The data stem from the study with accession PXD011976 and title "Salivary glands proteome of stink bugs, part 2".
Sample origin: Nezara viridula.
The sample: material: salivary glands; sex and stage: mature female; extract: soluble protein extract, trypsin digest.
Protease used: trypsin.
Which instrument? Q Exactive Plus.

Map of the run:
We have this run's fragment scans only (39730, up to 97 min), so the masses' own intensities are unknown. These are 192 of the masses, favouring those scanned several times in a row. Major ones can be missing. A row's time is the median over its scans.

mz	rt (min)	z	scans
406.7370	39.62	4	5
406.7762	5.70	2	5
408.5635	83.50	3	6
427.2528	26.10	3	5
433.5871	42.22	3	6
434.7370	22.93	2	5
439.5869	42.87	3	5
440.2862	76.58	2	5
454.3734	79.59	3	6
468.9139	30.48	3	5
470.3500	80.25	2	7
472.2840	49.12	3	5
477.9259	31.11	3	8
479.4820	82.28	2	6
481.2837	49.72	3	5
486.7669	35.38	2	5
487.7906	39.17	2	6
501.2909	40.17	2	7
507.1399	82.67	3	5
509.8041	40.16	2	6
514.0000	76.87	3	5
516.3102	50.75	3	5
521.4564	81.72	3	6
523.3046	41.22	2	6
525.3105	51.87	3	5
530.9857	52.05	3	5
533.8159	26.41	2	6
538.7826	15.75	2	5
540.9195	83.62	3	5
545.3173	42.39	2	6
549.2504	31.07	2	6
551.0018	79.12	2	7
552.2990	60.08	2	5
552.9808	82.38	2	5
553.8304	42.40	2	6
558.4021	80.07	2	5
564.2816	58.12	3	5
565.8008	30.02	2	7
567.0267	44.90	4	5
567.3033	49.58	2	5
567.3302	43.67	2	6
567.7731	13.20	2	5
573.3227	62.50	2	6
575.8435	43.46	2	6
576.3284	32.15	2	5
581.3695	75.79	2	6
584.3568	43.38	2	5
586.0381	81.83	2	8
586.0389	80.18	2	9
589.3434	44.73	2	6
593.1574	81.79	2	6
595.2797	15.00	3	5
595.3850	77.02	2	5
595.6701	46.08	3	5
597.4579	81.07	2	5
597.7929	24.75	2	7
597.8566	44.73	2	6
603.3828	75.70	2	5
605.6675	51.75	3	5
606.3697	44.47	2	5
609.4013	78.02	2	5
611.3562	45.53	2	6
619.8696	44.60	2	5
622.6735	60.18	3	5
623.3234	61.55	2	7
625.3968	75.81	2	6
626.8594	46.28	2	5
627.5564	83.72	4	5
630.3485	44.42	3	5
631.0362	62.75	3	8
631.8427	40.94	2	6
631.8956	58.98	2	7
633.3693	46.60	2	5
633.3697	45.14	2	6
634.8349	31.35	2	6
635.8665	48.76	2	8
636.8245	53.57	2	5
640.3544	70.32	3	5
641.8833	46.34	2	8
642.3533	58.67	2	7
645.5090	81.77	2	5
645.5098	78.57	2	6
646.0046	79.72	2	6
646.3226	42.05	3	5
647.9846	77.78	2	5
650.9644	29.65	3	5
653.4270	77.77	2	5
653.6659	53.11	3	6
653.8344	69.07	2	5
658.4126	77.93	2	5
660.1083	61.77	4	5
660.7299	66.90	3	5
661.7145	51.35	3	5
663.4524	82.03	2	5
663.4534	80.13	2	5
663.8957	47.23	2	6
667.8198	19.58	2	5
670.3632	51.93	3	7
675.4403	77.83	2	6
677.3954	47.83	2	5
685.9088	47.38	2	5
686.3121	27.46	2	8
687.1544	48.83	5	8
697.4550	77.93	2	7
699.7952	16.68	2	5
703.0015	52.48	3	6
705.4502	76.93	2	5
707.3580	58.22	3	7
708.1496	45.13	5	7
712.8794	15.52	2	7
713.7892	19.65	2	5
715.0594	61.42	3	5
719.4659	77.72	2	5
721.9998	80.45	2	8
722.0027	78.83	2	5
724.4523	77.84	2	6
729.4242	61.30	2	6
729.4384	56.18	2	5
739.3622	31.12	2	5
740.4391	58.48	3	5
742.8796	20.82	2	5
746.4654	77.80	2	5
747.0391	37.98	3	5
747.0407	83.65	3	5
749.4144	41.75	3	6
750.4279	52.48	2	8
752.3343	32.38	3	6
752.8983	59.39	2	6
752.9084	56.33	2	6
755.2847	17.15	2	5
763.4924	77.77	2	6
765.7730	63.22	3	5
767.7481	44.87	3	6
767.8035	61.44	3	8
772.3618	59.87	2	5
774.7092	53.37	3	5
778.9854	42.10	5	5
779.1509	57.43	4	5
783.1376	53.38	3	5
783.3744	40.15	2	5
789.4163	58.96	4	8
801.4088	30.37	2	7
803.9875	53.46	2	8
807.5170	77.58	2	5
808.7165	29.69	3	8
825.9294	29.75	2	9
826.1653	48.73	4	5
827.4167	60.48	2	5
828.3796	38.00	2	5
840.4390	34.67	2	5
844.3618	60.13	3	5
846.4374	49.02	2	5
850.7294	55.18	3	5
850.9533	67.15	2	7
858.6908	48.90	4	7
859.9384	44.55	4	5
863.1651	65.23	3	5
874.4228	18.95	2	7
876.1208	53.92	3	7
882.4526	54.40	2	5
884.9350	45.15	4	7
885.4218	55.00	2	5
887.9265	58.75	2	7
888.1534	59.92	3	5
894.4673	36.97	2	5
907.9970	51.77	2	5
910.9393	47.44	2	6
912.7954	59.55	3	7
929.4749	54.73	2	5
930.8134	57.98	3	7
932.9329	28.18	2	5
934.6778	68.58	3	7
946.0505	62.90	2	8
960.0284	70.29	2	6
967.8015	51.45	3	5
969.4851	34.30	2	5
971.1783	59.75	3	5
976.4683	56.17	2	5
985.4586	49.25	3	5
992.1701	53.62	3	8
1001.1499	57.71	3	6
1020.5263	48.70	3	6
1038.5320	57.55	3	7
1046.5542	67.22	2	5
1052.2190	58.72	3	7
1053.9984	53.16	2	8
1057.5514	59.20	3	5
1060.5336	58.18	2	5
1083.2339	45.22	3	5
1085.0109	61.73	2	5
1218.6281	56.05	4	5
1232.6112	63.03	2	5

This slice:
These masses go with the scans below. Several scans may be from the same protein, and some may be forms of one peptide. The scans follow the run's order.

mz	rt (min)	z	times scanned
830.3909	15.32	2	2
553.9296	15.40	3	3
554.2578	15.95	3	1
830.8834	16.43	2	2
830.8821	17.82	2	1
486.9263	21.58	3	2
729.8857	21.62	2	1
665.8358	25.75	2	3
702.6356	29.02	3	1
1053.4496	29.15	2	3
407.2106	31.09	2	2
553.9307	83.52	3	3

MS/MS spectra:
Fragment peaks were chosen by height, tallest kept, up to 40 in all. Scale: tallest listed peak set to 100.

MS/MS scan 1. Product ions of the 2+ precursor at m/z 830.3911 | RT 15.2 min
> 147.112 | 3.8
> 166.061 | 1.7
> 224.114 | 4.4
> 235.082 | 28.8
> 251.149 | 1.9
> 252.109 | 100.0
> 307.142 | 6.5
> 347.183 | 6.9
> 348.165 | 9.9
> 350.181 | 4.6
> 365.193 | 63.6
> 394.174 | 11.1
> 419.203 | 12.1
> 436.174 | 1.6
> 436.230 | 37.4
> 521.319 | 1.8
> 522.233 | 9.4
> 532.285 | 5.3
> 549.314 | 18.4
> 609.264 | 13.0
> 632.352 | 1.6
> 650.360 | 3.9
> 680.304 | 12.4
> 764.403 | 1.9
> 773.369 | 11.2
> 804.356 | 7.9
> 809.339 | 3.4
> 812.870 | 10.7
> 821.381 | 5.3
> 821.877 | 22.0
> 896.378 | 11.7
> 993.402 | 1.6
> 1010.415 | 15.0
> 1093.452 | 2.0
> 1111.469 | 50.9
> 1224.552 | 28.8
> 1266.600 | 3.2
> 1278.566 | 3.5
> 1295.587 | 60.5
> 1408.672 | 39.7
Call: NHLAITNSEASGASC[Carbamidomethyl]K [firm, 99%]
Peak annotations:
- 147.112: y1
- 224.114: a2
- 235.082: b2-17
- 251.149: internal HL
- 252.109: b2
- 307.142: y2
- 347.183: b3-18
- 348.165: b3-17
- 365.193: b3
- 394.174: y3
- 419.203: b4-17
- 436.230: b4
- 521.319: a5
- 522.233: y5
- 532.285: b5-17
- 549.314: b5
- 609.264: y6
- 632.352: b6-18
- 650.360: b6
- 680.304: y7
- 764.403: b7
- 773.369: y15^2
- 809.339: y8
- 821.381: p-18^2
- 821.877: p-17^2
- 896.378: y9
- 1010.415: y10
- 1093.452: y11-18
- 1111.469: y11
- 1224.552: y12
- 1266.600: b13
- 1278.566: y13-17
- 1295.587: y13
- 1408.672: y14

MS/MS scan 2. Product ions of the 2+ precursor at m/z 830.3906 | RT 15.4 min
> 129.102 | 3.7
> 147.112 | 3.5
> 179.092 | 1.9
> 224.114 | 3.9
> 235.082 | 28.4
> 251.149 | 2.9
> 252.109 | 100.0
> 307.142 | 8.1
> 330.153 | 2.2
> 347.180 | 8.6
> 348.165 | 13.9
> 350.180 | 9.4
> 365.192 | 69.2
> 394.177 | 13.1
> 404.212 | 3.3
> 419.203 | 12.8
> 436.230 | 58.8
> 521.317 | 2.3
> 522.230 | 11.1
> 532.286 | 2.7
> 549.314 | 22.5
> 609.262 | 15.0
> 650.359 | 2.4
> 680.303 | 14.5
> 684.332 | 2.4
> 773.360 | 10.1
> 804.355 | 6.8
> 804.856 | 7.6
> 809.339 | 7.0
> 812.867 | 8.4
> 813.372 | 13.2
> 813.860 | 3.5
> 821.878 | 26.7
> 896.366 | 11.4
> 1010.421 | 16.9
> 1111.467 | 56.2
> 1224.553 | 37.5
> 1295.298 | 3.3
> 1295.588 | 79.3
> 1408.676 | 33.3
Same precursor as scan 1 and at about the same time. The peaks in common include that scan's y8, y9, y10, y11, y12, y13, y14 and y15^2.
Call: NHLAITNSEASGASC[Carbamidomethyl]K [firm, 99%]
Peak annotations:
- 129.102: y1-18
- 147.112: y1
- 224.114: a2
- 235.082: b2-17
- 251.149: internal HL
- 252.109: b2
- 307.142: y2
- 347.180: b3-18
- 348.165: b3-17
- 365.192: b3
- 394.177: y3
- 419.203: b4-17
- 436.230: b4
- 521.317: a5
- 522.230: y5
- 532.286: b5-17
- 549.314: b5
- 609.262: y6
- 650.359: b6
- 680.303: y7
- 773.360: y15^2
- 809.339: y8
- 821.878: p-17^2
- 896.366: y9
- 1010.421: y10
- 1111.467: y11
- 1224.553: y12
- 1295.588: y13
- 1408.676: y14

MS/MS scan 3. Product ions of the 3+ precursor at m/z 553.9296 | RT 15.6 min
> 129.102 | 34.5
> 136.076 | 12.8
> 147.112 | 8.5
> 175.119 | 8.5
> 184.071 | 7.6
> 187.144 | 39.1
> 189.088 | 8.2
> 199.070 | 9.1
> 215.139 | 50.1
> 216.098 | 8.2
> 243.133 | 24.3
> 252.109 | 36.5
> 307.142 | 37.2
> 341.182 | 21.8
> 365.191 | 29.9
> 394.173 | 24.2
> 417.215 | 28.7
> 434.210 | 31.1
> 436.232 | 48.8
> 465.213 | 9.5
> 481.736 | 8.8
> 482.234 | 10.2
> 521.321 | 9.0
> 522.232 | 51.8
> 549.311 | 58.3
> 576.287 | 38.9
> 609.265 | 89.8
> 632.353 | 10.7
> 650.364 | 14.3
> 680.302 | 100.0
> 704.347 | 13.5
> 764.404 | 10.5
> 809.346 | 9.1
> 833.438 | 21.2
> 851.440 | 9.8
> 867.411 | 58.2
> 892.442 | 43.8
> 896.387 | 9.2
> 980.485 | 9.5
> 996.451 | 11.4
Same neutral mass as scan 2, at another charge and at about the same time. Recurring here: that scan's b6, y1, y2, y3, y5, y6, y7 and y8.
Call: NHLAITNSEASGASC[Carbamidomethyl]K [firm, 99%]
Peak annotations:
- 129.102: y1-18
- 147.112: y1
- 187.144: internal IT-28
- 215.139: internal IT
- 216.098: internal TN
- 252.109: b2
- 307.142: y2
- 365.191: b3
- 394.173: y3
- 417.215: b8-18^2
- 436.232: b4
- 465.213: y4
- 481.736: b9-18^2
- 482.234: b9-17^2
- 521.321: a5
- 522.232: y5
- 549.311: b5
- 609.265: y6
- 632.353: b6-18
- 650.364: b6
- 680.302: y7
- 764.404: b7
- 809.346: y8
- 833.438: b8-18
- 851.440: b8
- 896.387: y9
- 980.485: b9

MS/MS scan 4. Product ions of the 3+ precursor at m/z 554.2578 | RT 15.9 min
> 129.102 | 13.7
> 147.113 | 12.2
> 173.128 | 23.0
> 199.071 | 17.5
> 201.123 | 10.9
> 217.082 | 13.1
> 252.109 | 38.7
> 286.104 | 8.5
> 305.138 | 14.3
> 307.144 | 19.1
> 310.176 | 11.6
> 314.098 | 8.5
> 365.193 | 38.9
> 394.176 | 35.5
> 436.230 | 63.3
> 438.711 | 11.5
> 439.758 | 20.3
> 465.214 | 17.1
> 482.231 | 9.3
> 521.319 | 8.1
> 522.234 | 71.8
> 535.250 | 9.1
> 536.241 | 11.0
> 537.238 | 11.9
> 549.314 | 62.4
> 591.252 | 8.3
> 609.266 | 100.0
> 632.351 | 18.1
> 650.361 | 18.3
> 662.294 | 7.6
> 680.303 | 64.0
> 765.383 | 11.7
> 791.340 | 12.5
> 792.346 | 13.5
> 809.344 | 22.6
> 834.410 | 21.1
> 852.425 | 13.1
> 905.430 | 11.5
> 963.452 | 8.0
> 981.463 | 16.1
Compared with scan 1, this peptide measures about 0.98 Da heavier. Recurring here: scan 1's b6, y1, y2, y3, y5, y6, y7 and y8. Shifted by that mass: that scan's b7 to 765.383.
Call: NHLAITN[Deamidated]SEASGASC[Carbamidomethyl]K [firm, 98%]
Peak annotations:
- 129.102: y1-18
- 147.113: y1
- 199.071: internal TN[Deamidated]-18
- 217.082: internal TN[Deamidated]
- 252.109: b2
- 305.138: y6^2
- 307.144: y2
- 365.193: b3
- 394.176: y3
- 436.230: b4
- 465.214: y4
- 482.231: b9-18^2
- 521.319: a5
- 522.234: y5
- 549.314: b5
- 591.252: y6-18
- 609.266: y6
- 632.351: b6-18
- 650.361: b6
- 662.294: y7-18
- 680.303: y7
- 765.383: b7
- 791.340: y8-18
- 809.344: y8
- 834.410: b8-18
- 852.425: b8
- 963.452: b9-18
- 981.463: b9

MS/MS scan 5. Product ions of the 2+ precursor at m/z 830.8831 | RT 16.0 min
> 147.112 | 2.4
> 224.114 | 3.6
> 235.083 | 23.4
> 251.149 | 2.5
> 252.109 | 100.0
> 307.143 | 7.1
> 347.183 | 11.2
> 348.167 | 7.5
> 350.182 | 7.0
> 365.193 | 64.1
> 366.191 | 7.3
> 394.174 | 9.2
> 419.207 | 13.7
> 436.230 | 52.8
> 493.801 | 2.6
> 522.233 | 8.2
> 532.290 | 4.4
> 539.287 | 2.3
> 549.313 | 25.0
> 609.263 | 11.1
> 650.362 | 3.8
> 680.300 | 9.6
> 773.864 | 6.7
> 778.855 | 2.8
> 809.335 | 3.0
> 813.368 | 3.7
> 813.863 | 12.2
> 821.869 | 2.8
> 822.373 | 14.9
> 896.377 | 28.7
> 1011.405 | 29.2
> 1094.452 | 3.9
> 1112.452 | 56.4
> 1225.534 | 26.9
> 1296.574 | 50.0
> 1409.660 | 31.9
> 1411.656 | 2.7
The same neutral mass as scan 4, in a different charge state and at about the same time. Recurring here: that scan's b5, b6, y1, y2, y3, y5, y6 and y7.
Call: NHLAITN[Deamidated]SEASGASC[Carbamidomethyl]K [firm, 99%]
Peak annotations:
- 147.112: y1
- 224.114: a2
- 235.083: b2-17
- 251.149: internal HL
- 252.109: b2
- 307.143: y2
- 347.183: b3-18
- 348.167: b3-17
- 365.193: b3
- 394.174: y3
- 419.207: b4-17
- 436.230: b4
- 522.233: y5
- 532.290: b5-17
- 549.313: b5
- 609.263: y6
- 650.362: b6
- 680.300: y7
- 773.864: y15^2
- 822.373: p-17^2
- 896.377: y9
- 1011.405: y10
- 1112.452: y11
- 1225.534: y12
- 1296.574: y13
- 1409.660: y14

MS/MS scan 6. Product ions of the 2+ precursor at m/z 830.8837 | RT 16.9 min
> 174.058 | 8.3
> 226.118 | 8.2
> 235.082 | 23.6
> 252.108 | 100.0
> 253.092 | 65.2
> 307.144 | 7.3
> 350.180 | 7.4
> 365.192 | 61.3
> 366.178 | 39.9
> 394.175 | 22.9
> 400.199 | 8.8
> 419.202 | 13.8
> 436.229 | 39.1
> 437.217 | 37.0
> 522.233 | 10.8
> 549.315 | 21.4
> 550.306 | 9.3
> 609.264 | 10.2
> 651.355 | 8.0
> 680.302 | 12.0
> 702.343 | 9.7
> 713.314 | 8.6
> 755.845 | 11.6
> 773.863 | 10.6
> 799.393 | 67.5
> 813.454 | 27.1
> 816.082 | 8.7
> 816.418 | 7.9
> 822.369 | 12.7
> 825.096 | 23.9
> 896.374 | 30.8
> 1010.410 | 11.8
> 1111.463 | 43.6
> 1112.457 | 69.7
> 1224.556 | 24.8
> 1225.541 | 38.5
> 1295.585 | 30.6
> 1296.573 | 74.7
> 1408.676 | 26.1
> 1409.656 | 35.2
Same precursor as scan 5. Recurring here: that scan's y6, y7, y9, y11, y12, y13, y14 and y15^2.
Call: NHLAITN[Deamidated]SEASGASC[Carbamidomethyl]K [good, 85%]; alternatively other [speculative, 15%]
Peak annotations:
- 235.082: b2-17
- 252.108: b2
- 307.144: y2
- 365.192: b3
- 394.175: y3
- 419.202: b4-17
- 436.229: b4
- 522.233: y5
- 549.315: b5
- 609.264: y6
- 680.302: y7
- 773.863: y15^2
- 822.369: p-17^2
- 896.374: y9
- 1112.457: y11
- 1225.541: y12
- 1296.573: y13
- 1409.656: y14

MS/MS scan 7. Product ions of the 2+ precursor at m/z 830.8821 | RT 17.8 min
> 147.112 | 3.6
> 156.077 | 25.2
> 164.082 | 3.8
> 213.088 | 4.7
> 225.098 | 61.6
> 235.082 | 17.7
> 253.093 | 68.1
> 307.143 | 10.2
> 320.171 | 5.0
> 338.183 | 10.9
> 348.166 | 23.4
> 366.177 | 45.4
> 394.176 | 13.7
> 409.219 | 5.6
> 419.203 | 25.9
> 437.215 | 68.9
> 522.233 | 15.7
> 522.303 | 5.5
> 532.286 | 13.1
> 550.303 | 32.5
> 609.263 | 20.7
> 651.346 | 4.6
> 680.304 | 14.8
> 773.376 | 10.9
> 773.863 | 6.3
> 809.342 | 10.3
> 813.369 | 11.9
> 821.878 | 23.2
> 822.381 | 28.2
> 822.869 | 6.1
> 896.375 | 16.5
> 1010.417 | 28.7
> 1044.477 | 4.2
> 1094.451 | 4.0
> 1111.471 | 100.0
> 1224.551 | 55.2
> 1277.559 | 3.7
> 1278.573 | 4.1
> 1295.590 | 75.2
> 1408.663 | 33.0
Same neutral mass as scan 4, in a different charge state, but 2 min later. A modification may sit on another residue here, which would move the fragments between the two sites. Shared peaks include scan 4's y1, y2, y3, y5, y6, y7 and y8.
Call: N[Deamidated]HLAITNSEASGASC[Carbamidomethyl]K [firm, 98%]
Peak annotations:
- 147.112: y1
- 225.098: a2
- 235.082: b2-18
- 253.093: b2
- 307.143: y2
- 338.183: a3
- 348.166: b3-18
- 366.177: b3
- 394.176: y3
- 409.219: a4
- 419.203: b4-18
- 437.215: b4
- 522.233: y5
- 522.303: a5
- 532.286: b5-18
- 550.303: b5
- 609.263: y6
- 651.346: b6
- 680.304: y7
- 773.376: y15^2
- 809.342: y8
- 821.878: p-18^2
- 822.381: p-17^2
- 896.375: y9
- 1010.417: y10
- 1094.451: y11-17
- 1111.471: y11
- 1224.551: y12
- 1277.559: y13-18
- 1278.573: y13-17
- 1295.590: y13
- 1408.663: y14

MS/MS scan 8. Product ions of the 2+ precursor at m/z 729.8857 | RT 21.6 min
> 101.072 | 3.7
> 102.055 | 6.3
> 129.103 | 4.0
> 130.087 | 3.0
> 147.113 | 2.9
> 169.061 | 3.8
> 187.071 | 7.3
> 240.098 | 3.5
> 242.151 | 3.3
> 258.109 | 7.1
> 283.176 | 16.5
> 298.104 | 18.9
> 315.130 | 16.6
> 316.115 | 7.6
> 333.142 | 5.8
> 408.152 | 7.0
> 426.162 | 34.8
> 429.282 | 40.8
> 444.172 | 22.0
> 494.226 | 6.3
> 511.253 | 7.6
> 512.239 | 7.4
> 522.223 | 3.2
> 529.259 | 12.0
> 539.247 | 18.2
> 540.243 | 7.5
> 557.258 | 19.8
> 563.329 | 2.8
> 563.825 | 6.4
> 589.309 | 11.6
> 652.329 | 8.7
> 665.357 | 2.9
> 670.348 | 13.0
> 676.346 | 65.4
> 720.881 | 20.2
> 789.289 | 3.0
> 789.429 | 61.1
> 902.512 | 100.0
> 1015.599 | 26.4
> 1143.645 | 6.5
Call: EGEQILISC[Carbamidomethyl]PGKK [firm, 99%]
Peak annotations:
- 101.072: immonium Q
- 102.055: a1
- 129.103: y1-18
- 130.087: y1-17
- 147.113: y1
- 169.061: b2-18
- 187.071: b2
- 240.098: internal EQ-18
- 242.151: internal QI
- 258.109: internal EQ
- 283.176: internal PGK
- 298.104: b3-18
- 315.130: internal GEQ
- 316.115: b3
- 426.162: b4-18
- 429.282: y4
- 444.172: b4
- 529.259: a5
- 539.247: b5-18
- 557.258: b5
- 563.329: y10-18^2
- 563.825: y10-17^2
- 589.309: y5
- 652.329: b6-18
- 665.357: y12^2
- 670.348: b6
- 676.346: y6
- 720.881: p-18^2
- 789.429: y7
- 902.512: y8
- 1015.599: y9
- 1143.645: y10

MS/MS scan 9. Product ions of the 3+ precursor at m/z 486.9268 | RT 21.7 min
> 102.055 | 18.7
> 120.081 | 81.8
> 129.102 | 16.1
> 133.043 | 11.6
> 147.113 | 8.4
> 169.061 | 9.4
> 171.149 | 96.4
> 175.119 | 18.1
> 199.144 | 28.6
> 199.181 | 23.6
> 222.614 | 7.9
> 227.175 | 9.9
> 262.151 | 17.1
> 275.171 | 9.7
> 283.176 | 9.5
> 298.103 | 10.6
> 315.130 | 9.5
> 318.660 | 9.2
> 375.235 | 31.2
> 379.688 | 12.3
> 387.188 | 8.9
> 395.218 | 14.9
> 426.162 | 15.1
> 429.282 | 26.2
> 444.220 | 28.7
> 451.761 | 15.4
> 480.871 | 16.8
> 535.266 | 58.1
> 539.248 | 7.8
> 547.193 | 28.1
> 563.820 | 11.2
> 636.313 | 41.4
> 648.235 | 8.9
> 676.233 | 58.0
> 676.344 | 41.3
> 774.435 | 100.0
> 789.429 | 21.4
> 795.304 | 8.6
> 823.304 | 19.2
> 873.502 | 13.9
The same neutral mass as scan 8, in a different charge state and at about the same time. Recurring here: that scan's y1, y4, y6 and y7.
Call: EGEQILISC[Carbamidomethyl]PGKK [good, 90%]
Peak annotations:
- 102.055: a1
- 129.102: y1-18
- 133.043: immonium C(cam)
- 147.113: y1
- 169.061: b2-18
- 283.176: internal PGK
- 298.103: b3-18
- 315.130: internal GEQ
- 395.218: y7^2
- 426.162: b4-18
- 429.282: y4
- 451.761: y8^2
- 539.248: b5-18
- 563.820: y10-17^2
- 676.344: y6
- 789.429: y7
Likely also present: C[Carbamidomethyl]RDDEFTC[Carbamidomethyl]LSR/3 at m/z 486.88, with y1 175.119, y2 262.151, y3 375.235, y4 535.266, b4 547.193, y5 636.313, b5 676.233, b6 823.304

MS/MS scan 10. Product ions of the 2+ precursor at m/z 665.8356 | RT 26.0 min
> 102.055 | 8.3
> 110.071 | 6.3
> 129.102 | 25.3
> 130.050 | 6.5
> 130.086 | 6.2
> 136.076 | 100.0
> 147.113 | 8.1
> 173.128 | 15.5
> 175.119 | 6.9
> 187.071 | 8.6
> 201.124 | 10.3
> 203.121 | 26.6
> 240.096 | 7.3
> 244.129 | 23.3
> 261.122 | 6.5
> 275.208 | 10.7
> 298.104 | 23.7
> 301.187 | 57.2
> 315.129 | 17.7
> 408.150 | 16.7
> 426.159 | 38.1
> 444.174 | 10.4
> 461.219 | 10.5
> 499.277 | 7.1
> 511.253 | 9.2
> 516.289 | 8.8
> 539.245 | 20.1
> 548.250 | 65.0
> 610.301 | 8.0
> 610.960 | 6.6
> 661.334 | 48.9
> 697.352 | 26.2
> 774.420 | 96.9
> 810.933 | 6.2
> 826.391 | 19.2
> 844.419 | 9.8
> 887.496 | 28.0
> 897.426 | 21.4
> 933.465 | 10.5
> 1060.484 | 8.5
Against scan 8, the neutral mass is about 128.10 Da lighter. Recurring here: scan 8's b2, b4 and y1. Shifted by that mass: scan 8's y4 to 301.187 (y3 here), y5 to 461.219 (y4 here), y6 to 548.250 (y5 here), y7 to 661.334 (y6 here), y8 to 774.420 (y7 here).
Call: EGEQILISC[Carbamidomethyl]PGK [firm, 99%]
Peak annotations:
- 102.055: a1
- 129.102: y1-18
- 130.086: y1-17
- 147.113: y1
- 173.128: internal IS-28
- 187.071: b2
- 201.124: internal IS
- 298.104: b3-18
- 301.187: y3
- 315.129: internal GEQ
- 426.159: b4-18
- 444.174: b4
- 461.219: y4
- 499.277: y9-18^2
- 539.245: b5-18
- 548.250: y5
- 661.334: y6
- 774.420: y7
- 887.496: y8

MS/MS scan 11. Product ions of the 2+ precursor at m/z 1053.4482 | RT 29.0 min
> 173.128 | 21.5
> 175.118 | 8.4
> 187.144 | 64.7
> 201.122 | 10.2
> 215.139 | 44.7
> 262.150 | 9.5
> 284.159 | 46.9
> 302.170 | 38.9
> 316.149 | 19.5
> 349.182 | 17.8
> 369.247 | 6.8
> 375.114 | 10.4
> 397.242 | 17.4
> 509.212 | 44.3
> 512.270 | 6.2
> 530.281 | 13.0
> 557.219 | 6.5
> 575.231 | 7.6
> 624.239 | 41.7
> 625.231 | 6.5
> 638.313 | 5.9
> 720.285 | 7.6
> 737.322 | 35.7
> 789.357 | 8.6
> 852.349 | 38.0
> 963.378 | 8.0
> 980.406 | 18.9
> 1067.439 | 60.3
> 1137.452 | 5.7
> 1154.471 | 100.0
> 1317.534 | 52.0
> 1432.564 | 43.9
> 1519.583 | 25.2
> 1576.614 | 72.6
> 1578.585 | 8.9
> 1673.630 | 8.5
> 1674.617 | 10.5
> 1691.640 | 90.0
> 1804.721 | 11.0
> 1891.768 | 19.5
Call: TLSIDGSDYSSQDLDC[Carbamidomethyl]SSR [firm, 99%]
Peak annotations:
- 173.128: internal LS-28
- 175.118: y1
- 187.144: a2
- 201.122: internal LS
- 215.139: b2
- 262.150: y2
- 284.159: b3-18
- 302.170: b3
- 316.149: internal SID
- 349.182: y3
- 375.114: internal DGSD
- 397.242: b4-18
- 509.212: y4
- 512.270: b5-18
- 530.281: b5
- 624.239: y5
- 737.322: y6
- 789.357: b8
- 852.349: y7
- 963.378: y8-17
- 980.406: y8
- 1067.439: y9
- 1137.452: y10-17
- 1154.471: y10
- 1317.534: y11
- 1432.564: y12
- 1519.583: y13
- 1576.614: y14
- 1673.630: y15-18
- 1674.617: y15-17
- 1691.640: y15
- 1804.721: y16
- 1891.768: y17

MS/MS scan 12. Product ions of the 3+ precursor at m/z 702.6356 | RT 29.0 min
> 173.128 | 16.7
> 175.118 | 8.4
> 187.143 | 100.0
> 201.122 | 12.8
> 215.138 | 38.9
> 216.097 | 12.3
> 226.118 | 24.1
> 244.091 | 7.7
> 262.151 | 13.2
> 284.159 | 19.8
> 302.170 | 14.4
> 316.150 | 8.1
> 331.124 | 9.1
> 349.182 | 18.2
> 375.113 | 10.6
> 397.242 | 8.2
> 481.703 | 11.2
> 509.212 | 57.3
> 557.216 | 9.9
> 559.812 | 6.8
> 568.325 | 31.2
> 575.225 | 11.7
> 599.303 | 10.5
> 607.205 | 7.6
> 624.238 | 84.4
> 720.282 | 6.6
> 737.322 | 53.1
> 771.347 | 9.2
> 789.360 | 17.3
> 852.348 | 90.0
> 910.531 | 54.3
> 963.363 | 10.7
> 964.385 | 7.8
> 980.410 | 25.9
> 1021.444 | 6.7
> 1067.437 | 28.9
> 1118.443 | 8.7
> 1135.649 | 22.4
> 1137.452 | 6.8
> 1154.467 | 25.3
Same neutral mass as scan 11, at another charge and at about the same time. Recurring here: that scan's y3, y4, y5, y6, y7, y8, y9 and y10.
Call: TLSIDGSDYSSQDLDC[Carbamidomethyl]SSR [firm, 99%]
Peak annotations:
- 173.128: internal LS-28
- 175.118: y1
- 187.143: a2
- 201.122: internal LS
- 215.138: b2
- 216.097: internal SQ
- 244.091: internal QD
- 262.151: y2
- 284.159: b3-18
- 302.170: b3
- 316.150: internal SID
- 331.124: internal SQD
- 349.182: y3
- 375.113: internal DGSD
- 397.242: b4-18
- 481.703: y8-18^2
- 509.212: y4
- 624.238: y5
- 737.322: y6
- 771.347: b8-18
- 789.360: b8
- 852.348: y7
- 980.410: y8
- 1021.444: b10-18
- 1067.437: y9
- 1137.452: y10-17
- 1154.467: y10

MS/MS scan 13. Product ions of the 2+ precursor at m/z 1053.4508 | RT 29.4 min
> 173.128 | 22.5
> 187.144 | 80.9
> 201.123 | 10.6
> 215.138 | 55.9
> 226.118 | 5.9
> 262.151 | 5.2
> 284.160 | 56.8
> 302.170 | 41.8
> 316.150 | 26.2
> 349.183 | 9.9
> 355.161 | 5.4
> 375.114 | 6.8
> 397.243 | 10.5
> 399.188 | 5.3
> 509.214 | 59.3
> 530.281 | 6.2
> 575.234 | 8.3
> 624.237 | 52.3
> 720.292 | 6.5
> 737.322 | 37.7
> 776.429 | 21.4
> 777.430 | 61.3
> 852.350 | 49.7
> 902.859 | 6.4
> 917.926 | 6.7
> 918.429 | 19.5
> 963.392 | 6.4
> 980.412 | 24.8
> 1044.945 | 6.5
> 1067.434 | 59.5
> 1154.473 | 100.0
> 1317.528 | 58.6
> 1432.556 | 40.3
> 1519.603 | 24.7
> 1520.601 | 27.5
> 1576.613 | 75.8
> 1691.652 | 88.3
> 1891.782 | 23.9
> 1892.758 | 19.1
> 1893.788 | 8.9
The same neutral mass as scan 12, in a different charge state and at about the same time. Recurring here: that scan's y3, y4, y5, y6, y7, y8, y9 and y10.
Call: TLSIDGSDYSSQDLDC[Carbamidomethyl]SSR [firm, 99%]
Peak annotations:
- 173.128: internal LS-28
- 187.144: a2
- 201.123: internal LS
- 215.138: b2
- 262.151: y2
- 284.160: b3-18
- 302.170: b3
- 316.150: internal SID
- 349.183: y3
- 375.114: internal DGSD
- 397.243: b4-18
- 509.214: y4
- 530.281: b5
- 624.237: y5
- 720.292: y6-17
- 737.322: y6
- 852.350: y7
- 902.859: y16^2
- 963.392: y8-17
- 980.412: y8
- 1044.945: p-17^2
- 1067.434: y9
- 1154.473: y10
- 1317.528: y11
- 1432.556: y12
- 1519.603: y13
- 1520.601: y13 isotope
- 1576.613: y14
- 1691.652: y15
- 1891.782: y17

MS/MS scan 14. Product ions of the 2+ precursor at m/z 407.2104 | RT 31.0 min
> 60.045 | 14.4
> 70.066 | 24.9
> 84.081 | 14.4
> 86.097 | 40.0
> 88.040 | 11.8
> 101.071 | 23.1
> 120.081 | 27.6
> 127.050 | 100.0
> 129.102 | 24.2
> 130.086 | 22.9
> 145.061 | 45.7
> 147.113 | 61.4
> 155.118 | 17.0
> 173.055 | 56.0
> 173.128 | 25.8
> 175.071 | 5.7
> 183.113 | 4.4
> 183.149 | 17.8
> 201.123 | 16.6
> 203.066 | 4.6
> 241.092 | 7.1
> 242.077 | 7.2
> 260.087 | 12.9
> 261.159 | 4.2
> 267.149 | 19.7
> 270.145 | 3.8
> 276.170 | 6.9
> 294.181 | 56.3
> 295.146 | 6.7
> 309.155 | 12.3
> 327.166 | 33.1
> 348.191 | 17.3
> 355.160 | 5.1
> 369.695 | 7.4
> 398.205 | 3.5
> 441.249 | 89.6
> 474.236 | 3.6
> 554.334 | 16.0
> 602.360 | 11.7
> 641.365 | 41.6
Call: GDSIFFK [firm, 98%]
Peak annotations:
- 60.045: immonium S
- 84.081: immonium K-17
- 86.097: immonium L/I
- 88.040: immonium D
- 120.081: immonium F
- 129.102: y1-18
- 130.086: y1-17
- 145.061: a2
- 147.113: y1
- 173.055: b2
- 173.128: internal SI-28
- 175.071: internal DS-28
- 183.113: internal SI-18
- 201.123: internal SI
- 203.066: internal DS
- 242.077: b3-18
- 260.087: b3
- 261.159: internal IF
- 267.149: internal FF-28
- 276.170: y2-18
- 294.181: y2
- 295.146: internal FF
- 348.191: internal SIF
- 355.160: b4-18
- 369.695: y6-18^2
- 398.205: p-18^2
- 441.249: y3
- 554.334: y4
- 641.365: y5

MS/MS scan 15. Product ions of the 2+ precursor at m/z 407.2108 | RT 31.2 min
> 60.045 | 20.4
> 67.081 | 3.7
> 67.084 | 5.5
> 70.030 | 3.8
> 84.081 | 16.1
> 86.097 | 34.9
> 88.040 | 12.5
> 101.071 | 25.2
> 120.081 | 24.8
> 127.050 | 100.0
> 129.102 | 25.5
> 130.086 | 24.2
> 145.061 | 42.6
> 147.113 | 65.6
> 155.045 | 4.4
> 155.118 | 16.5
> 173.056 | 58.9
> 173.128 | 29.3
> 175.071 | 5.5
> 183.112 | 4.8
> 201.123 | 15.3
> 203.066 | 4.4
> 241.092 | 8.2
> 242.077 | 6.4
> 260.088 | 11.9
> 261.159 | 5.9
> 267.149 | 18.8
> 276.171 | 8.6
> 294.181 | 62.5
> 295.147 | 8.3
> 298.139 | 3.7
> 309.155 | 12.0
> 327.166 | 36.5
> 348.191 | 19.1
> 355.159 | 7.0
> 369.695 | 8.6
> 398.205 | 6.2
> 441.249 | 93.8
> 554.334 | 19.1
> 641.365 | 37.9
The same precursor as scan 14 and at about the same time. The peaks in common include scan 14's b2, b3, y1, y2, y3, y4 and y5.
Call: GDSIFFK [firm, 98%]
Peak annotations:
- 60.045: immonium S
- 84.081: immonium K-17
- 86.097: immonium L/I
- 88.040: immonium D
- 120.081: immonium F
- 129.102: y1-18
- 130.086: y1-17
- 145.061: a2
- 147.113: y1
- 155.045: b2-18
- 173.056: b2
- 173.128: internal SI-28
- 175.071: internal DS-28
- 183.112: internal SI-18
- 201.123: internal SI
- 203.066: internal DS
- 242.077: b3-18
- 260.088: b3
- 261.159: internal IF
- 276.171: y2-18
- 294.181: y2
- 348.191: internal SIF
- 355.159: b4-18
- 369.695: y6-18^2
- 398.205: p-18^2
- 441.249: y3
- 554.334: y4
- 641.365: y5

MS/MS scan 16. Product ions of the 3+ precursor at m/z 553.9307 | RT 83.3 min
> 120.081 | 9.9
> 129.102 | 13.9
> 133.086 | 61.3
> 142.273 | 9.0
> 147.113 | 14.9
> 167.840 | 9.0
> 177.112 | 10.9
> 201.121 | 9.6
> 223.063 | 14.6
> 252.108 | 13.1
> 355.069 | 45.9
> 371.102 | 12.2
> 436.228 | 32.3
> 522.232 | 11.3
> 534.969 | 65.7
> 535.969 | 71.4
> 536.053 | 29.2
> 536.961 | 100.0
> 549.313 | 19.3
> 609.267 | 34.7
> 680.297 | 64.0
Same neutral mass as scan 1, in a different charge state, but 68 min later. Recurring here: scan 1's b2, b4, b5, y1, y5, y6 and y7.
Call: NHLAITNSEASGASC[Carbamidomethyl]K [good, 90%]
Peak annotations:
- 129.102: y1-18
- 147.113: y1
- 252.108: b2
- 436.228: b4
- 522.232: y5
- 549.313: b5
- 609.267: y6
- 680.297: y7

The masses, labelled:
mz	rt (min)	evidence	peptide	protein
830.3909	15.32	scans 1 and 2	NHLAITNSEASGASC[Carbamidomethyl]K	Uncharacterized protein (A0A9P0HKR0)
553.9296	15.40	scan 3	NHLAITNSEASGASC[Carbamidomethyl]K	Uncharacterized protein (A0A9P0HKR0)
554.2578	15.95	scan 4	NHLAITN[Deamidated]SEASGASC[Carbamidomethyl]K	Uncharacterized protein (A0A9P0HKR0)
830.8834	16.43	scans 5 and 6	NHLAITN[Deamidated]SEASGASC[Carbamidomethyl]K	Uncharacterized protein (A0A9P0HKR0)
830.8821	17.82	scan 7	N[Deamidated]HLAITNSEASGASC[Carbamidomethyl]K	Uncharacterized protein (A0A9P0HKR0)
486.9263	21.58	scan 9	EGEQILISC[Carbamidomethyl]PGKK	Uncharacterized protein (A0A9P0HKR0)
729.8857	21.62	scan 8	EGEQILISC[Carbamidomethyl]PGKK	Uncharacterized protein (A0A9P0HKR0)
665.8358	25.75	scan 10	EGEQILISC[Carbamidomethyl]PGK	Uncharacterized protein (A0A9P0HKR0)
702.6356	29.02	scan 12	TLSIDGSDYSSQDLDC[Carbamidomethyl]SSR	Uncharacterized protein (A0A9P0HKR0)
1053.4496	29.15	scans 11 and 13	TLSIDGSDYSSQDLDC[Carbamidomethyl]SSR	Uncharacterized protein (A0A9P0HKR0)
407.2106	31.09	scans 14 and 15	GDSIFFK	Uncharacterized protein (A0A9P0HKR0)
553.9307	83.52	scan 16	NHLAITNSEASGASC[Carbamidomethyl]K	Uncharacterized protein (A0A9P0HKR0)

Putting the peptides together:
- Scans 1, 2, 3, 4, 5, 6, 7, 8, 9, 10, 11, 12, 13, 14, 15 and 16: 5 peptides of Uncharacterized protein (NEZAVI_LOCUS12840, A0A9P0HKR0). These scans cover residues 74-102, 106-124 and 197-203 of its 411 residues.